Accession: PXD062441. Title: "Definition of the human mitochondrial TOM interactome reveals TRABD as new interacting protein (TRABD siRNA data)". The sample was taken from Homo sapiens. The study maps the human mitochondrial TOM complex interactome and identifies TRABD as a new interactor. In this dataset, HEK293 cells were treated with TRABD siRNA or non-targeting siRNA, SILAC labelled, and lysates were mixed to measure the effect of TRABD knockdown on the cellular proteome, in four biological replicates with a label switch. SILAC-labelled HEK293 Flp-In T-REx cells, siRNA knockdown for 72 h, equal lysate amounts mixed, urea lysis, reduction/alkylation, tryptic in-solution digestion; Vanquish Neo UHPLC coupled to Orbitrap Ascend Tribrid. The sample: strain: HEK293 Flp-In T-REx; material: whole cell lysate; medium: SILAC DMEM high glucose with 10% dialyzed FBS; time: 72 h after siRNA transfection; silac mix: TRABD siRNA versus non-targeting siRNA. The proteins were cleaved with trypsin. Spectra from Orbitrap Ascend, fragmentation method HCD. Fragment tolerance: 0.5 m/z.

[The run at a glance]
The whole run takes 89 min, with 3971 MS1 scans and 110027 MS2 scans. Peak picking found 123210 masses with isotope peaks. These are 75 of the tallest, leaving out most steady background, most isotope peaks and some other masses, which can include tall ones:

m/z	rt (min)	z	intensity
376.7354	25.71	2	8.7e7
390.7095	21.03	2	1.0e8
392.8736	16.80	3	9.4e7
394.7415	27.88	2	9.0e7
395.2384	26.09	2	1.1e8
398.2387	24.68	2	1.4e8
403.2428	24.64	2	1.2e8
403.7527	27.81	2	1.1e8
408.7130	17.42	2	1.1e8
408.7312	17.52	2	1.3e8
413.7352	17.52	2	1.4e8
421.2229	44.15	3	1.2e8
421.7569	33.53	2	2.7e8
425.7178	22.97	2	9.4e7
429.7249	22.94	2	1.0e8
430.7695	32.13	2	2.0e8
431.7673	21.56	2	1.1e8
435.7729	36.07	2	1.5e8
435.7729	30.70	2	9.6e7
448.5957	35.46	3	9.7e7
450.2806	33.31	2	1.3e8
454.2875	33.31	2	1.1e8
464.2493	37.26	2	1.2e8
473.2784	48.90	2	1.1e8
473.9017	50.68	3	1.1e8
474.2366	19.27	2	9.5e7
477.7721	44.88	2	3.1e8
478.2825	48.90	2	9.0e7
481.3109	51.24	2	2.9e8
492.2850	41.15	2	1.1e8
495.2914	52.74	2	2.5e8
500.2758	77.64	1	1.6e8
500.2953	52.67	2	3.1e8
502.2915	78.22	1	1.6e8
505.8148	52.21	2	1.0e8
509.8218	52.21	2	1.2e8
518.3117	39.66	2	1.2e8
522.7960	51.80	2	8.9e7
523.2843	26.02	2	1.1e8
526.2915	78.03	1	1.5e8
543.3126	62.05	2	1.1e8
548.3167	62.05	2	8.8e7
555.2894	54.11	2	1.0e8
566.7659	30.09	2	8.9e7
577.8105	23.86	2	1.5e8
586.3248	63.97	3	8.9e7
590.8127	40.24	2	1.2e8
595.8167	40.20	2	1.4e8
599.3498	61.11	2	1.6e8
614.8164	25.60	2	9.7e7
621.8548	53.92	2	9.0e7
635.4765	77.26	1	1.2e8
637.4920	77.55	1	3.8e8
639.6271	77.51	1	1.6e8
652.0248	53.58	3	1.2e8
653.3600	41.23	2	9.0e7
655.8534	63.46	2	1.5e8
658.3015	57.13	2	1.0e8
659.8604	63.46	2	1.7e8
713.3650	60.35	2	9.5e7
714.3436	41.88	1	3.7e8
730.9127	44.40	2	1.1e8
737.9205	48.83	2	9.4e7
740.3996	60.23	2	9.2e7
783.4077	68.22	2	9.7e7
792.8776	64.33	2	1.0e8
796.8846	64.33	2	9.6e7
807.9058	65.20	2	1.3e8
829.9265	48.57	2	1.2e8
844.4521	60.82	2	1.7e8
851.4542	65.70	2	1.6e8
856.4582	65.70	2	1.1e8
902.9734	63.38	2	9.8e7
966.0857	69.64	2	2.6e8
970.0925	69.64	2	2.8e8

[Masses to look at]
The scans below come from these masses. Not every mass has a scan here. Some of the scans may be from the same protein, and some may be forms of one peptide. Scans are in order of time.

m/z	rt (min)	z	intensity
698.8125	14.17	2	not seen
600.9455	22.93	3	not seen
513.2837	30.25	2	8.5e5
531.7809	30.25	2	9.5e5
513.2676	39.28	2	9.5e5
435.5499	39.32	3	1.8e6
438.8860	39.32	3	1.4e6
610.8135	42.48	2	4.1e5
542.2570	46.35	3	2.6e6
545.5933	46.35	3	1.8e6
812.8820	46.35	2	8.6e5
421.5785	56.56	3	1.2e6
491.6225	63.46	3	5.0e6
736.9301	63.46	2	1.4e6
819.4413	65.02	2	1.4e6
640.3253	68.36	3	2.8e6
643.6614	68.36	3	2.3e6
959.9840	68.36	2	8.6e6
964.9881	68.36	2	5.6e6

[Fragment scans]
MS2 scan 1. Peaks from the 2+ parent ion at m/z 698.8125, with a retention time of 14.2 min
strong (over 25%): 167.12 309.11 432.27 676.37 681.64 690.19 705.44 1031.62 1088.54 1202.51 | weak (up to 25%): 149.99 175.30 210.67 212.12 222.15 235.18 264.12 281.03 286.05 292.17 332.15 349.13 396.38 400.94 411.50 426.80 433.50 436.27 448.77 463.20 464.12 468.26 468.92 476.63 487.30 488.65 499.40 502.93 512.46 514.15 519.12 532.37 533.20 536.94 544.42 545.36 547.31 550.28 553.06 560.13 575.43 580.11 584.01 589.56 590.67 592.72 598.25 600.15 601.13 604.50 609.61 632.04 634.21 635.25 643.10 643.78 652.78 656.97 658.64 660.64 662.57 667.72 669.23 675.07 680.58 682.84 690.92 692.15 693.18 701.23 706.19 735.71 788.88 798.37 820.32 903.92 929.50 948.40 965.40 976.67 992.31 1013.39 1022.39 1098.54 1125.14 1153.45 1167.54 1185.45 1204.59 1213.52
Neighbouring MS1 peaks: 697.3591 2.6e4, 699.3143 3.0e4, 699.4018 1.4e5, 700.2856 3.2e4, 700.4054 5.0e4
Ion assignments:
  175.30 y1+
  432.27 y4+
  547.31 y5+
  634.21 y6+
  705.44 y7+
  820.32 y8+
  1031.62 y10+
  1088.54 y11+
  1202.51 y12+
  309.11 b2+
  463.20 b4+
  692.15 b6+
  965.40 b9+
  1022.39 b10+
  1185.45 y12-NH3+
  292.17 b2-NH3+
  349.13 b3-NH3+
  560.13 b5-NH3+
  948.40 b9-NH3+
  1204.59 b12-H2O+
  167.12 a1+
  281.03 a2+
  690.19 precursor-H2O++
  693.18 b6+ iso1
Best match: [Carbamidomethyl]-HNGPNDASDGTVR (low, 55%); else H[Carbamidomethyl]NGPNDASDGTVR (very low, 35%)

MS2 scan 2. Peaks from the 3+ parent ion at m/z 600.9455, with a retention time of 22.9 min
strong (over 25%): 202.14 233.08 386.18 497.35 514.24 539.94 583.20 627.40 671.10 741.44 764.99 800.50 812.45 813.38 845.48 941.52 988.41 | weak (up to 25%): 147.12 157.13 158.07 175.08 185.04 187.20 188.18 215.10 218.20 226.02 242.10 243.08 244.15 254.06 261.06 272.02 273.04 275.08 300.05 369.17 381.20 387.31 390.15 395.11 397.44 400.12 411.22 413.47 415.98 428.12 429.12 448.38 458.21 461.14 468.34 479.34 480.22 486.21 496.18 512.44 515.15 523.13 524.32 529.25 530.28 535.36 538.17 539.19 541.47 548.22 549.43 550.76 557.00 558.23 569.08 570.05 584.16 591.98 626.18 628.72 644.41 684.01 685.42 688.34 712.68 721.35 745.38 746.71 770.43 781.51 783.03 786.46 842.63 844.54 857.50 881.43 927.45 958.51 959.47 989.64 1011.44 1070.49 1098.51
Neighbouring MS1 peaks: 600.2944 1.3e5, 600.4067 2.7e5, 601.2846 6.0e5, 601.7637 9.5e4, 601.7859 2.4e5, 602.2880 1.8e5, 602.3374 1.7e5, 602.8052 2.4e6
Ion assignments:
  147.12 y1+
  218.20 y2+
  386.18 y4+
  644.41 y6+
  745.38 y7+
  1011.44 y9+
  1098.51 y10+
  671.10 y12++
  721.35 y13++
  764.99 y14++
  800.50 y15++
  857.50 y16++
  202.14 b2+
  461.14 b5+
  927.45 b9+
  387.31 y4+ iso1
Best match: SNASTLESHETEEPAAK (high, 99%)

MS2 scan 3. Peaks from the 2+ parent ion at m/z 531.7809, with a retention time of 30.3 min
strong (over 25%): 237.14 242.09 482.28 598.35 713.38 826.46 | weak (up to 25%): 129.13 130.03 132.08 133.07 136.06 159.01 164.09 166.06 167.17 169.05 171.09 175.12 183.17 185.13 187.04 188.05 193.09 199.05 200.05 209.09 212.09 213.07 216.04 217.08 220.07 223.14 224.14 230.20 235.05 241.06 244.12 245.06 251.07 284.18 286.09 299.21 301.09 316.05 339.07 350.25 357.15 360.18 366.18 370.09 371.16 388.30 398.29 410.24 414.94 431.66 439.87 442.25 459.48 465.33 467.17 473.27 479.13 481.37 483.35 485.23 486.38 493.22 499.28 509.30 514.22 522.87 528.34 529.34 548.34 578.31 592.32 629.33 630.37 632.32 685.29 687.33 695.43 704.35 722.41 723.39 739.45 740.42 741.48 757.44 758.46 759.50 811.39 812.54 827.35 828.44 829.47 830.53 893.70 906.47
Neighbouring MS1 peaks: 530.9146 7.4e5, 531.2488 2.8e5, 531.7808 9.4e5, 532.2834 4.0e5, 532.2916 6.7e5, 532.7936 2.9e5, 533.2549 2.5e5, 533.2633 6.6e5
Ion assignments:
  185.13 y1+
  242.09 y2+
  357.15 y3+
  485.23 y5+
  598.35 y6+
  713.38 y7+
  826.46 y8+
  482.28 y9++
  237.14 b2+
  350.25 b3+
  465.33 b4+
  578.31 b5+
  410.24 y4-H2O+
  209.09 a2+
  486.38 y5+ iso1
  827.35 y8+ iso1
Best match: VHIDIGADGR[Label:13C(6)15N(4)] (high, 99%)

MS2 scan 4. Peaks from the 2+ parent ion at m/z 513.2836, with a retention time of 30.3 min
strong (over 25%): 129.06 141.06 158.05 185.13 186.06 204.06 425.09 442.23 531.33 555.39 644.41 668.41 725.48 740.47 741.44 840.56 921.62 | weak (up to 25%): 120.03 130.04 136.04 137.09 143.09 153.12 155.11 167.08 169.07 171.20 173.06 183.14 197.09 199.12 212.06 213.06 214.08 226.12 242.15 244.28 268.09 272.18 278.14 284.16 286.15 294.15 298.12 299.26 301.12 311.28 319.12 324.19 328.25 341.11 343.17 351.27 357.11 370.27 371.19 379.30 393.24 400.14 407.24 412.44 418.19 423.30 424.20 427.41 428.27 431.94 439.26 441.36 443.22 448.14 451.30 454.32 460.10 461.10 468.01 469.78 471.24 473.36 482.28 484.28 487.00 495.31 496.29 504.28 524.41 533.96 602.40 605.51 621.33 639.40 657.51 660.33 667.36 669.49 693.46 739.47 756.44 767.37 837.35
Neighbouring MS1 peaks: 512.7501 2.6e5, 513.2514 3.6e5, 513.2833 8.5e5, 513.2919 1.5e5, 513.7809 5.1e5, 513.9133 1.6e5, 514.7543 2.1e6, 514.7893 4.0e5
Ion assignments:
  185.13 y1+
  272.18 y2+
  343.17 y3+
  442.23 y4+
  555.39 y5+
  668.41 y6+
  725.48 y7+
  840.56 y8+
  186.06 b2+
  301.12 b3+
  471.24 b5+
  167.08 y1-H2O+
  169.07 b2-NH3+
  284.16 b3-NH3+
  341.11 b4-NH3+
  158.05 a2+
  504.28 precursor-H2O++
  443.22 y4+ iso1
  669.49 y6+ iso1
Best match: NADGLIVASR[Label:13C(6)15N(4)] (high, 99%)

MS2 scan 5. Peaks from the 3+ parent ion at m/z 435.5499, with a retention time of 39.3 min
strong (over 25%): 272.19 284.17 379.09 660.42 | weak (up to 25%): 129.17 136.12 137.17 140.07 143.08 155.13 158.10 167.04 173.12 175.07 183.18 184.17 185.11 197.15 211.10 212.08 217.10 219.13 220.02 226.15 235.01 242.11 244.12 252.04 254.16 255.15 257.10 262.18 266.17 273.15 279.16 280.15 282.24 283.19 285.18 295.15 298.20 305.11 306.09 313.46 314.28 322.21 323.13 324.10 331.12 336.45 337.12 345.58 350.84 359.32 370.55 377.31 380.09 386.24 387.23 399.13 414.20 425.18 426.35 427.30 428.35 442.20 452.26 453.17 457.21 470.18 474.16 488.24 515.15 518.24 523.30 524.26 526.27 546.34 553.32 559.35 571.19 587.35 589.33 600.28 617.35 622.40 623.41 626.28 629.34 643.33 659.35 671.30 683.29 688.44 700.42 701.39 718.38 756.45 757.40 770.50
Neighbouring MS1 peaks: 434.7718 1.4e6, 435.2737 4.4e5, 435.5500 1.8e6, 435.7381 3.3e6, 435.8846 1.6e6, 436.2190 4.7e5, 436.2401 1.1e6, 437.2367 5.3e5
Ion assignments:
  175.07 y1+
  272.19 y2+
  488.24 y4+
  587.35 y5+
  688.44 y6+
  323.13 b3+
  470.18 b4+
  718.38 b6+
  305.11 b3-H2O+
  295.15 a3+
Best match: ANHFFTVTDPR (high, 99%)

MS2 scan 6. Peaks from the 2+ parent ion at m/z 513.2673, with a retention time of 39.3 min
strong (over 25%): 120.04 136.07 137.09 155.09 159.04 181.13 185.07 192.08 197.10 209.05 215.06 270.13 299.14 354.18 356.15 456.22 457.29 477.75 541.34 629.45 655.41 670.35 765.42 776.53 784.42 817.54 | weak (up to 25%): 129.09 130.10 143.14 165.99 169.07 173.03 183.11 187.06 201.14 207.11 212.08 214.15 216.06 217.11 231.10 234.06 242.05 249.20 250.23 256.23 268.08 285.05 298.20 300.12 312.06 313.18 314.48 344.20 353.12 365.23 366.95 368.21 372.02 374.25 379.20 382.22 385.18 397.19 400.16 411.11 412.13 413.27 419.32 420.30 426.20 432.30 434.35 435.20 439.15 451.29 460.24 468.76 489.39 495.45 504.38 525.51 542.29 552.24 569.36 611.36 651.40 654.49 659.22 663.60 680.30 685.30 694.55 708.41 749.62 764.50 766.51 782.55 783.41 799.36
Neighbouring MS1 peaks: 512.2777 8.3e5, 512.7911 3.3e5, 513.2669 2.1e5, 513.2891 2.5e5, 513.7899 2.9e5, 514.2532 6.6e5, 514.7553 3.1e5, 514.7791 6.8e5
Ion assignments:
  155.09 y1+
  270.13 y2+
  456.22 y3+
  569.36 y4+
  670.35 y5+
  817.54 y6+
  477.75 y7++
  209.05 b2+
  356.15 b3+
  137.09 y1-H2O+
  181.13 a2+
  439.15 b4-H2O+ or y3-NH3+
  552.24 b5-H2O+ or y4-NH3+
  504.38 precursor-H2O++
  120.04 imm(F)
  159.04 imm(W)
Best match: AHFTIWDK[Label:13C(6)15N(2)] (high, 99%)

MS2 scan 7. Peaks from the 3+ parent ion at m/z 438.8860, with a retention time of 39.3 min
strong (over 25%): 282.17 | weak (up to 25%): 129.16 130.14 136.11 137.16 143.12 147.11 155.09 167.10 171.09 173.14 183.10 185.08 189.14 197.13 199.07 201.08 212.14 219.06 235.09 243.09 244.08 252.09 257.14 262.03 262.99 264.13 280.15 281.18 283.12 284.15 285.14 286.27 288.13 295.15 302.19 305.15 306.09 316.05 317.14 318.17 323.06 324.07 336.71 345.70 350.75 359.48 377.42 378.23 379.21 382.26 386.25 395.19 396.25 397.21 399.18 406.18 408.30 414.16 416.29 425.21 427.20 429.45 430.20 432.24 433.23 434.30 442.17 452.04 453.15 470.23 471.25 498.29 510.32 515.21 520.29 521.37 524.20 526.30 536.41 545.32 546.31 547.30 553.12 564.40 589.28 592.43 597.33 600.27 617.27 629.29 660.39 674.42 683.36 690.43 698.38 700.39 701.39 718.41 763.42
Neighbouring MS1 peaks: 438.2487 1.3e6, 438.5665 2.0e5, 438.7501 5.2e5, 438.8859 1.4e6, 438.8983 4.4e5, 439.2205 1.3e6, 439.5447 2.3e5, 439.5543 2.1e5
Relative to scan 5, this peptide measures about 10.01 Da heavier. Recurring here: that scan's b3+, b4+ and b6+. Shifted by that mass: that scan's y1+ to 185.08, y2+ to 282.17, y4+ to 498.29, y5+ to 597.33.
Ion assignments:
  185.08 y1+
  282.17 y2+
  397.21 y3+
  498.29 y4+
  597.33 y5+
  323.06 b3+
  470.23 b4+
  617.27 b5+
  718.41 b6+
  167.10 y1-H2O+
  264.13 y2-H2O+
  305.15 b3-H2O+
  453.15 b4-NH3+
  700.39 b6-H2O+
  295.15 a3+
  471.25 b4+ iso1
  701.39 b6-H2O+ iso1
Best match: ANHFFTVTDPR[Label:13C(6)15N(4)] (high, 99%)

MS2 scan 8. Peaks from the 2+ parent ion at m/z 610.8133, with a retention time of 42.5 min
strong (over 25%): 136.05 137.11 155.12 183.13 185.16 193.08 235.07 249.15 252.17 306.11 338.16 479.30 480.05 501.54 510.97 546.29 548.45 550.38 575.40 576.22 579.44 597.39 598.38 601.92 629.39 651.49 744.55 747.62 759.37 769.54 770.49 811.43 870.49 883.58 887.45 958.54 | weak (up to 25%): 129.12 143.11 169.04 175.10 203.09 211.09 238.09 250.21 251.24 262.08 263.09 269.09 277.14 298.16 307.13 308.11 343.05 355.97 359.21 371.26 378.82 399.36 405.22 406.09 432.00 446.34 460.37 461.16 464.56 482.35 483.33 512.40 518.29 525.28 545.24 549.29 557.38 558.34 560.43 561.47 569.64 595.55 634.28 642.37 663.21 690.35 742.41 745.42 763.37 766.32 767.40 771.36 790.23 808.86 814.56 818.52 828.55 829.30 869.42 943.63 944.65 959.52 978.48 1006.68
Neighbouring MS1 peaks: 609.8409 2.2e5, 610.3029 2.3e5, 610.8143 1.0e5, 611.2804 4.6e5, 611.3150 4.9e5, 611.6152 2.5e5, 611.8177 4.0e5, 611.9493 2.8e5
Ion assignments:
  155.12 y1+
  269.09 y2+
  479.30 y4+
  550.38 y5+
  651.49 y6+
  811.43 y7+
  958.54 y8+
  263.09 b2+
  742.41 b6+
  251.24 y2-H2O+
  235.07 a2+
  601.92 precursor-H2O++
  959.52 y8+ iso1
Best match: YVFC[Carbamidomethyl]TAPINK[Label:13C(6)15N(2)] (high, 99%)

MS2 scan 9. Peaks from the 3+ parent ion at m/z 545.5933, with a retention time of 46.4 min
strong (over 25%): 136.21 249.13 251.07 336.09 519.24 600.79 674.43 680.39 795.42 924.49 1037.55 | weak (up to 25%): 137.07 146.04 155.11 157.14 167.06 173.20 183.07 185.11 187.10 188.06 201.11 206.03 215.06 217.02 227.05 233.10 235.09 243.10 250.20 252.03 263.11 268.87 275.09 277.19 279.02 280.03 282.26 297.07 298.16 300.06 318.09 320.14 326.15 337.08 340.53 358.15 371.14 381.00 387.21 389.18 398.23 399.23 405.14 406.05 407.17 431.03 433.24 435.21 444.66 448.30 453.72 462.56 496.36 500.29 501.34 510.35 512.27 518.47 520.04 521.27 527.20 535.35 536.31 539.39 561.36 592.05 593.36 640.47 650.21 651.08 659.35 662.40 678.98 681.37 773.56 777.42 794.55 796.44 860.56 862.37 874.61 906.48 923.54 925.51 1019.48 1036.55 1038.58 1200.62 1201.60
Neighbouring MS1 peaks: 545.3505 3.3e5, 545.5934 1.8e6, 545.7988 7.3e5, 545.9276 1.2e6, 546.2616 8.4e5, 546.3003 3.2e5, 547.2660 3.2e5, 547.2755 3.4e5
Ion assignments:
  185.11 y1+
  298.16 y2+
  399.23 y3+
  536.31 y4+
  593.36 y5+
  680.39 y6+
  795.42 y7+
  398.23 y7++
  924.49 y8+
  462.56 y8++
  1037.55 y9+
  519.24 y9++
  1200.62 y10+
  600.79 y10++
  678.98 y12++
  279.02 b2+
  336.09 b3+
  435.21 b4+
  662.40 y6-H2O+
  906.48 y8-H2O+
  453.72 y8-H2O++
  592.05 y10-H2O++
  318.09 b3-H2O+
  251.07 a2+
  136.21 imm(Y)
  681.37 y6+ iso1
  796.44 y7+ iso1
  925.51 y8+ iso1
  1038.58 y9+ iso1
  1201.60 y10+ iso1
Best match: DYGVYLEDSGHTLR[Label:13C(6)15N(4)] (high, 99%)

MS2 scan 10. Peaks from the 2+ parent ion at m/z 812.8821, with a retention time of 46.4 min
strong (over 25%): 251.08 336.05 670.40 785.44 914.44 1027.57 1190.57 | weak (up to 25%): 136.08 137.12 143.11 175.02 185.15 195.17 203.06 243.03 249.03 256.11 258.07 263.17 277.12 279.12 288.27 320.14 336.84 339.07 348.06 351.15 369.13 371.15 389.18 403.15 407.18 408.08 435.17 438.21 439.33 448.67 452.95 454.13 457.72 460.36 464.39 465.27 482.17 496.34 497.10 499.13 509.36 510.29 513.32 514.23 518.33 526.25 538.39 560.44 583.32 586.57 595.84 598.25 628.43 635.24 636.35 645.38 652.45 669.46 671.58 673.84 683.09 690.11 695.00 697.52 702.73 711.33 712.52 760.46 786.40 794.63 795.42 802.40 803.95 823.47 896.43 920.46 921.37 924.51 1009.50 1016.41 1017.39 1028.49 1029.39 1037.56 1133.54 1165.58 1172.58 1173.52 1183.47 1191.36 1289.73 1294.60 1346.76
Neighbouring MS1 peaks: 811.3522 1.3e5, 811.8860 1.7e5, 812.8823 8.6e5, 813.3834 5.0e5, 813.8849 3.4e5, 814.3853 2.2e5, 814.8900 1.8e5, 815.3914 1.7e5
Against scan 9, the neutral mass is about 10.01 Da lighter. The peaks in common include scan 9's b2+, b3+ and b4+. Shifted by that mass: scan 9's y1+ to 175.02, y2+ to 288.27, y3+ to 389.18, y4+ to 526.25, y5+ to 583.32.
Ion assignments:
  175.02 y1+
  288.27 y2+
  389.18 y3+
  526.25 y4+
  583.32 y5+
  670.40 y6+
  785.44 y7+
  914.44 y8+
  1027.57 y9+
  1190.57 y10+
  595.84 y10++
  1289.73 y11+
  1346.76 y12+
  673.84 y12++
  279.12 b2+
  336.05 b3+
  435.17 b4+
  598.25 b5+
  711.33 b6+
  509.36 y4-NH3+
  652.45 y6-H2O+
  896.43 y8-H2O+
  1009.50 y9-H2O+
  1172.58 y10-H2O+
  251.08 a2+
  407.18 a4+
  136.08 imm(Y)
  671.58 y6+ iso1
  786.40 y7+ iso1
  1028.49 y9+ iso1
Best match: DYGVYLEDSGHTLR (high, 99%)

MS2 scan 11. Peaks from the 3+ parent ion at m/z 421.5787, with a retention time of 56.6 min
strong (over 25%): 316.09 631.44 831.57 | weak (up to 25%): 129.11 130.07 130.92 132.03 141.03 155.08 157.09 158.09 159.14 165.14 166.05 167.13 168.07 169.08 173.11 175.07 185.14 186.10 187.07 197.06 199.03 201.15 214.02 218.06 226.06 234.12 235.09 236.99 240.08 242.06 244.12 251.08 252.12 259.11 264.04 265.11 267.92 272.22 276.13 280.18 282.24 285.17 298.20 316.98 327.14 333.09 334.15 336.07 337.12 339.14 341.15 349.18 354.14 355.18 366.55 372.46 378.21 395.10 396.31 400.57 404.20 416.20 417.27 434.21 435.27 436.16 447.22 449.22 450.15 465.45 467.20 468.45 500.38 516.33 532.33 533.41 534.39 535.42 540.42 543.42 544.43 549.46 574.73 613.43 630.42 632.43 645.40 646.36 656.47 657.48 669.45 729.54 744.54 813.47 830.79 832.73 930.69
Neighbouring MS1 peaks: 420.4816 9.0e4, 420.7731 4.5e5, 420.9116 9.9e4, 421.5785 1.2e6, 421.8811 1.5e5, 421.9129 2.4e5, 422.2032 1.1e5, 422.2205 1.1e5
Ion assignments:
  185.14 y1+
  298.20 y2+
  435.27 y3+
  534.39 y4+
  631.44 y5+
  744.54 y6+
  831.57 y7+
  930.69 y8+
  276.13 b2+
  729.54 b7+
  417.27 y3-H2O+
  259.11 b2-NH3+
  316.09 b3-NH3+ or y5++
  436.16 y3+ iso1
  535.42 y4+ iso1
  832.73 y7+ iso1
Best match: FQGVSLPVHLR[Label:13C(6)15N(4)] (high, 99%)

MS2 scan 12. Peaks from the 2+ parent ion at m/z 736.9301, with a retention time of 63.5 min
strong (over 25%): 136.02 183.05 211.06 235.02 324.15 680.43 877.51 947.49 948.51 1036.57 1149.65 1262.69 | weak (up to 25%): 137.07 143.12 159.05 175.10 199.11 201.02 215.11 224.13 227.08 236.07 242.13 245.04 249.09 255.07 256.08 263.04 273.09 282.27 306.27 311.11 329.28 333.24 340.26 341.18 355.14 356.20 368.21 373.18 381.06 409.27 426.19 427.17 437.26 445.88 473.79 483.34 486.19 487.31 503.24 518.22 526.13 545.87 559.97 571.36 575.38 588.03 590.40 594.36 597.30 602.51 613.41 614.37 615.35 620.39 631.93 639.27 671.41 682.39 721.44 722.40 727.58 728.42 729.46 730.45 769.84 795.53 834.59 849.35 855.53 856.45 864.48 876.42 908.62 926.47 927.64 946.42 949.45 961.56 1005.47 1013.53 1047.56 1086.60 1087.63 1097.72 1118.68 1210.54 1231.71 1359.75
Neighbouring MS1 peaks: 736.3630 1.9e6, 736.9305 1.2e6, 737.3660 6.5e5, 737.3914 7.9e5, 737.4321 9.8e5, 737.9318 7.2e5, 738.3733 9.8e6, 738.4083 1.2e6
Ion assignments:
  242.13 y2+
  355.14 y3+
  483.34 y4+
  620.39 y5+
  721.44 y6+
  834.59 y7+
  949.45 y8+
  1036.57 y9+
  1149.65 y10+
  575.38 y10++
  1262.69 y11+
  631.93 y11++
  1359.75 y12+
  680.43 y12++
  211.06 b2+
  324.15 b3+
  437.26 b4+
  639.27 b6+
  1118.68 b10+
  559.97 b10++
  1231.71 b11+
  224.13 y2-H2O+
  306.27 b3-H2O+
  183.05 a2+
  409.27 a4+
Best match: IPLLSDLTHQISK[Label:13C(6)15N(2)] (high, 99%)

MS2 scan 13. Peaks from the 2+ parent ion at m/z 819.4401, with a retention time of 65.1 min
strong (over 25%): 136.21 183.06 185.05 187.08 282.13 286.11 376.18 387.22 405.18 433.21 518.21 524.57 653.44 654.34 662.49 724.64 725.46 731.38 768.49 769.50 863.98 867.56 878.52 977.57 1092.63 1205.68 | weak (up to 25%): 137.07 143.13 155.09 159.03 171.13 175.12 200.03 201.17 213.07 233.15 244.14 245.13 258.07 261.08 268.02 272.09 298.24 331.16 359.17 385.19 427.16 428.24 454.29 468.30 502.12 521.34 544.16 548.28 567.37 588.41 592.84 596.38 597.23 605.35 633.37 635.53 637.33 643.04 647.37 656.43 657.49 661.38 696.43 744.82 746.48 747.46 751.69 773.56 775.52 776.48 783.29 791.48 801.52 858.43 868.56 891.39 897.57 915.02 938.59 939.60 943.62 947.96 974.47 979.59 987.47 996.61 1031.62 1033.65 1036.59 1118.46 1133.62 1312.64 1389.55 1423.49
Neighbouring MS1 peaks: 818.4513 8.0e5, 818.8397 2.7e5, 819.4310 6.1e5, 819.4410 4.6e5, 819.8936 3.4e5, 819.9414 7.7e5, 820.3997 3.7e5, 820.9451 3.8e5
Ion assignments:
  185.05 y1+
  282.13 y2+
  605.35 y5+
  662.49 y6+
  791.48 y7+
  878.52 y8+
  977.57 y9+
  1092.63 y10+
  1205.68 y11+
  171.13 b2+
  286.11 b3+
  433.21 b4+
  661.38 b6+
  588.41 y5-NH3+
  143.13 a2+
  258.07 a3+
  405.18 a4+
  518.21 a5+
  633.37 a6+
Best match: IGDFIDVSEGPLIPR[Label:13C(6)15N(4)] (high, 99%)

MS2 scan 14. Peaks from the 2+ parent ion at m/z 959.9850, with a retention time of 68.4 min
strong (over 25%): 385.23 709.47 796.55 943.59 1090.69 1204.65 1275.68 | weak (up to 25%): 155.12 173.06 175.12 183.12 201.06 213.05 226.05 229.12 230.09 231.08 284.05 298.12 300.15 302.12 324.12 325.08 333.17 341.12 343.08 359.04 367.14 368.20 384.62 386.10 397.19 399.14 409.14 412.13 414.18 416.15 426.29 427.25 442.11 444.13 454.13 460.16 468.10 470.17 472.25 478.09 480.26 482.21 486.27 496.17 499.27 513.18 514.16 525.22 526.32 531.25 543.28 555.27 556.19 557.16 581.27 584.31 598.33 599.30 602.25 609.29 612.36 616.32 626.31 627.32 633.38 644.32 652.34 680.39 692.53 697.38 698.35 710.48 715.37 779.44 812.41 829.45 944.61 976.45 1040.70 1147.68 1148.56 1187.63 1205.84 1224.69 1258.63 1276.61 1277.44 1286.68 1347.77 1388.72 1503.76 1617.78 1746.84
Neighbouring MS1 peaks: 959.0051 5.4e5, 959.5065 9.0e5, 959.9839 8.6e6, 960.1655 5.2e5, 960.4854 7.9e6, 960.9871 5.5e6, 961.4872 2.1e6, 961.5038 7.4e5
Ion assignments:
  175.12 y1+
  385.23 y3+
  499.27 y4+
  612.36 y5+
  709.47 y6+
  796.55 y7+
  943.59 y8+
  472.25 y8++
  1090.69 y9+
  1204.65 y10+
  1275.68 y11+
  1388.72 y12+
  1503.76 y13+
  1617.78 y14+
  1746.84 y15+
  173.06 b2+
  302.12 b3+
  416.15 b4+
  531.25 b5+
  644.32 b6+
  715.37 b7+
  829.45 b8+
  976.45 b9+
  368.20 y3-NH3+
  482.21 y4-NH3+
  779.44 y7-NH3+
  1187.63 y10-NH3+
  1258.63 y11-NH3+
  155.12 b2-H2O+
  284.05 b3-H2O+
  399.14 b4-NH3+
  513.18 b5-H2O+
  626.31 b6-H2O+
  697.38 b7-H2O+
  812.41 b8-NH3+
  616.32 a6+
  386.10 y3+ iso1
  710.48 y6+ iso1
  944.61 y8+ iso1
  1205.84 y10+ iso1
  1276.61 y11+ iso1
Best match: ATENDIANFFSPLNPIR (high, 99%)

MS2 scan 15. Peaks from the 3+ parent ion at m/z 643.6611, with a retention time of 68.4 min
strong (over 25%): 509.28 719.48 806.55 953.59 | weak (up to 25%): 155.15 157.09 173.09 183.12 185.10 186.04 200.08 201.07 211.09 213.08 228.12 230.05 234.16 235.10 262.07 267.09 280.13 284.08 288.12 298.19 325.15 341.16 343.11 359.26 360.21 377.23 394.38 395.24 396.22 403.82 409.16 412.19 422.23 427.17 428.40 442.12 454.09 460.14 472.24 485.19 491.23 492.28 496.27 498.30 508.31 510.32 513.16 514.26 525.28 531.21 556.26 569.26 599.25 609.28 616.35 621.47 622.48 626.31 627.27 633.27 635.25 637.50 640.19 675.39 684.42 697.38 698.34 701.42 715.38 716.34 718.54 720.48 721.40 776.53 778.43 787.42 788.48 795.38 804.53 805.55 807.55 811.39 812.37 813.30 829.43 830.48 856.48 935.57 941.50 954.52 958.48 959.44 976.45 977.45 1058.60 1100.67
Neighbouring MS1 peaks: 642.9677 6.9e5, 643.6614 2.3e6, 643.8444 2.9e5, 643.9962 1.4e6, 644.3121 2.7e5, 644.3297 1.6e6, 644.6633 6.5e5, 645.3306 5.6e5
Against scan 14, this peptide measures about 10.01 Da heavier. Recurring here: scan 14's b2+, b5+, b7+, b8+ and b9+. Moved by the same mass: that scan's y1+ to 185.10, y3+ to 395.24, y4+ to 509.28, y5+ to 622.48, y6+ to 719.48.
Ion assignments:
  185.10 y1+
  298.19 y2+
  395.24 y3+
  509.28 y4+
  622.48 y5+
  719.48 y6+
  360.21 y6++
  806.55 y7+
  953.59 y8+
  1100.67 y9+
  173.09 b2+
  531.21 b5+
  715.38 b7+
  829.43 b8+
  976.45 b9+
  788.48 y7-H2O+
  805.55 y14-H2O++
  155.15 b2-H2O+
  626.31 b6-H2O+
  697.38 b7-H2O+
  698.34 b7-NH3+
  396.22 y3+ iso1
  510.32 y4+ iso1
  716.34 b7+ iso1
  720.48 y6+ iso1
  807.55 y7+ iso1
  830.48 b8+ iso1
  954.52 y8+ iso1
  977.45 b9+ iso1
Best match: ATENDIANFFSPLNPIR[Label:13C(6)15N(4)] (high, 99%)

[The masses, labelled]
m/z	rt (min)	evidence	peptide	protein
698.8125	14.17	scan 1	[Carbamidomethyl]-HNGPNDASDGTVR (site uncertain)	HNRNPH3
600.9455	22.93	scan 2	SNASTLESHETEEPAAK	TRMT6
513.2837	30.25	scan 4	NADGLIVASR[Label:13C(6)15N(4)]	TRMT6
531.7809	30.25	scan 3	VHIDIGADGR[Label:13C(6)15N(4)]	HNRNPH3
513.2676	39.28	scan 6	AHFTIWDK[Label:13C(6)15N(2)]	MRPL39
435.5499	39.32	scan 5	ANHFFTVTDPR	SFXN1
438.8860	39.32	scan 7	ANHFFTVTDPR[Label:13C(6)15N(4)]	SFXN1
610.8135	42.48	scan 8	YVFC[Carbamidomethyl]TAPINK[Label:13C(6)15N(2)]	SUPV3L1
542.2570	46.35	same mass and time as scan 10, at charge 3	DYGVYLEDSGHTLR	PRDX4
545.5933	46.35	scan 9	DYGVYLEDSGHTLR[Label:13C(6)15N(4)]	PRDX4
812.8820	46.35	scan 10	DYGVYLEDSGHTLR	PRDX4
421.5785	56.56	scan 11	FQGVSLPVHLR[Label:13C(6)15N(4)]	MRPL39
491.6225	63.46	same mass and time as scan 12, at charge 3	IPLLSDLTHQISK[Label:13C(6)15N(2)]	PRDX4
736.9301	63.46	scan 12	IPLLSDLTHQISK[Label:13C(6)15N(2)]	PRDX4
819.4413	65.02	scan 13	IGDFIDVSEGPLIPR[Label:13C(6)15N(4)]	MRPL39
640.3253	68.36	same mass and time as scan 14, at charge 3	ATENDIANFFSPLNPIR	HNRNPH3
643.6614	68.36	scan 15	ATENDIANFFSPLNPIR[Label:13C(6)15N(4)]	HNRNPH3
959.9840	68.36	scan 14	ATENDIANFFSPLNPIR	HNRNPH3
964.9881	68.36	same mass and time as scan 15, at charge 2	ATENDIANFFSPLNPIR[Label:13C(6)15N(4)]	HNRNPH3

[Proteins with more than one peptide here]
- Scans 1, 3, 14 and 15: 3 peptides of Heterogeneous nuclear ribonucleoprotein H3 (HNRNPH3, P31942). These scans cover residues 7-19 and 206-232 of its 346 residues.
- Scans 2 and 4: 2 peptides of tRNA (adenine(58)-N(1))-methyltransferase non-catalytic subunit TRM6 (TRMT6, Q9UJA5). These scans cover residues 368-377 and 472-488 of its 497 residues.
- Scans 6, 11 and 13: 3 peptides of Large ribosomal subunit protein mL39 (MRPL39, Q9NYK5). These scans cover residues 257-271 and 297-315 of its 338 residues.
- Scans 9, 10 and 12: 2 peptides of Peroxiredoxin-4 (PRDX4, Q13162). These scans cover residues 174-200 of its 271 residues.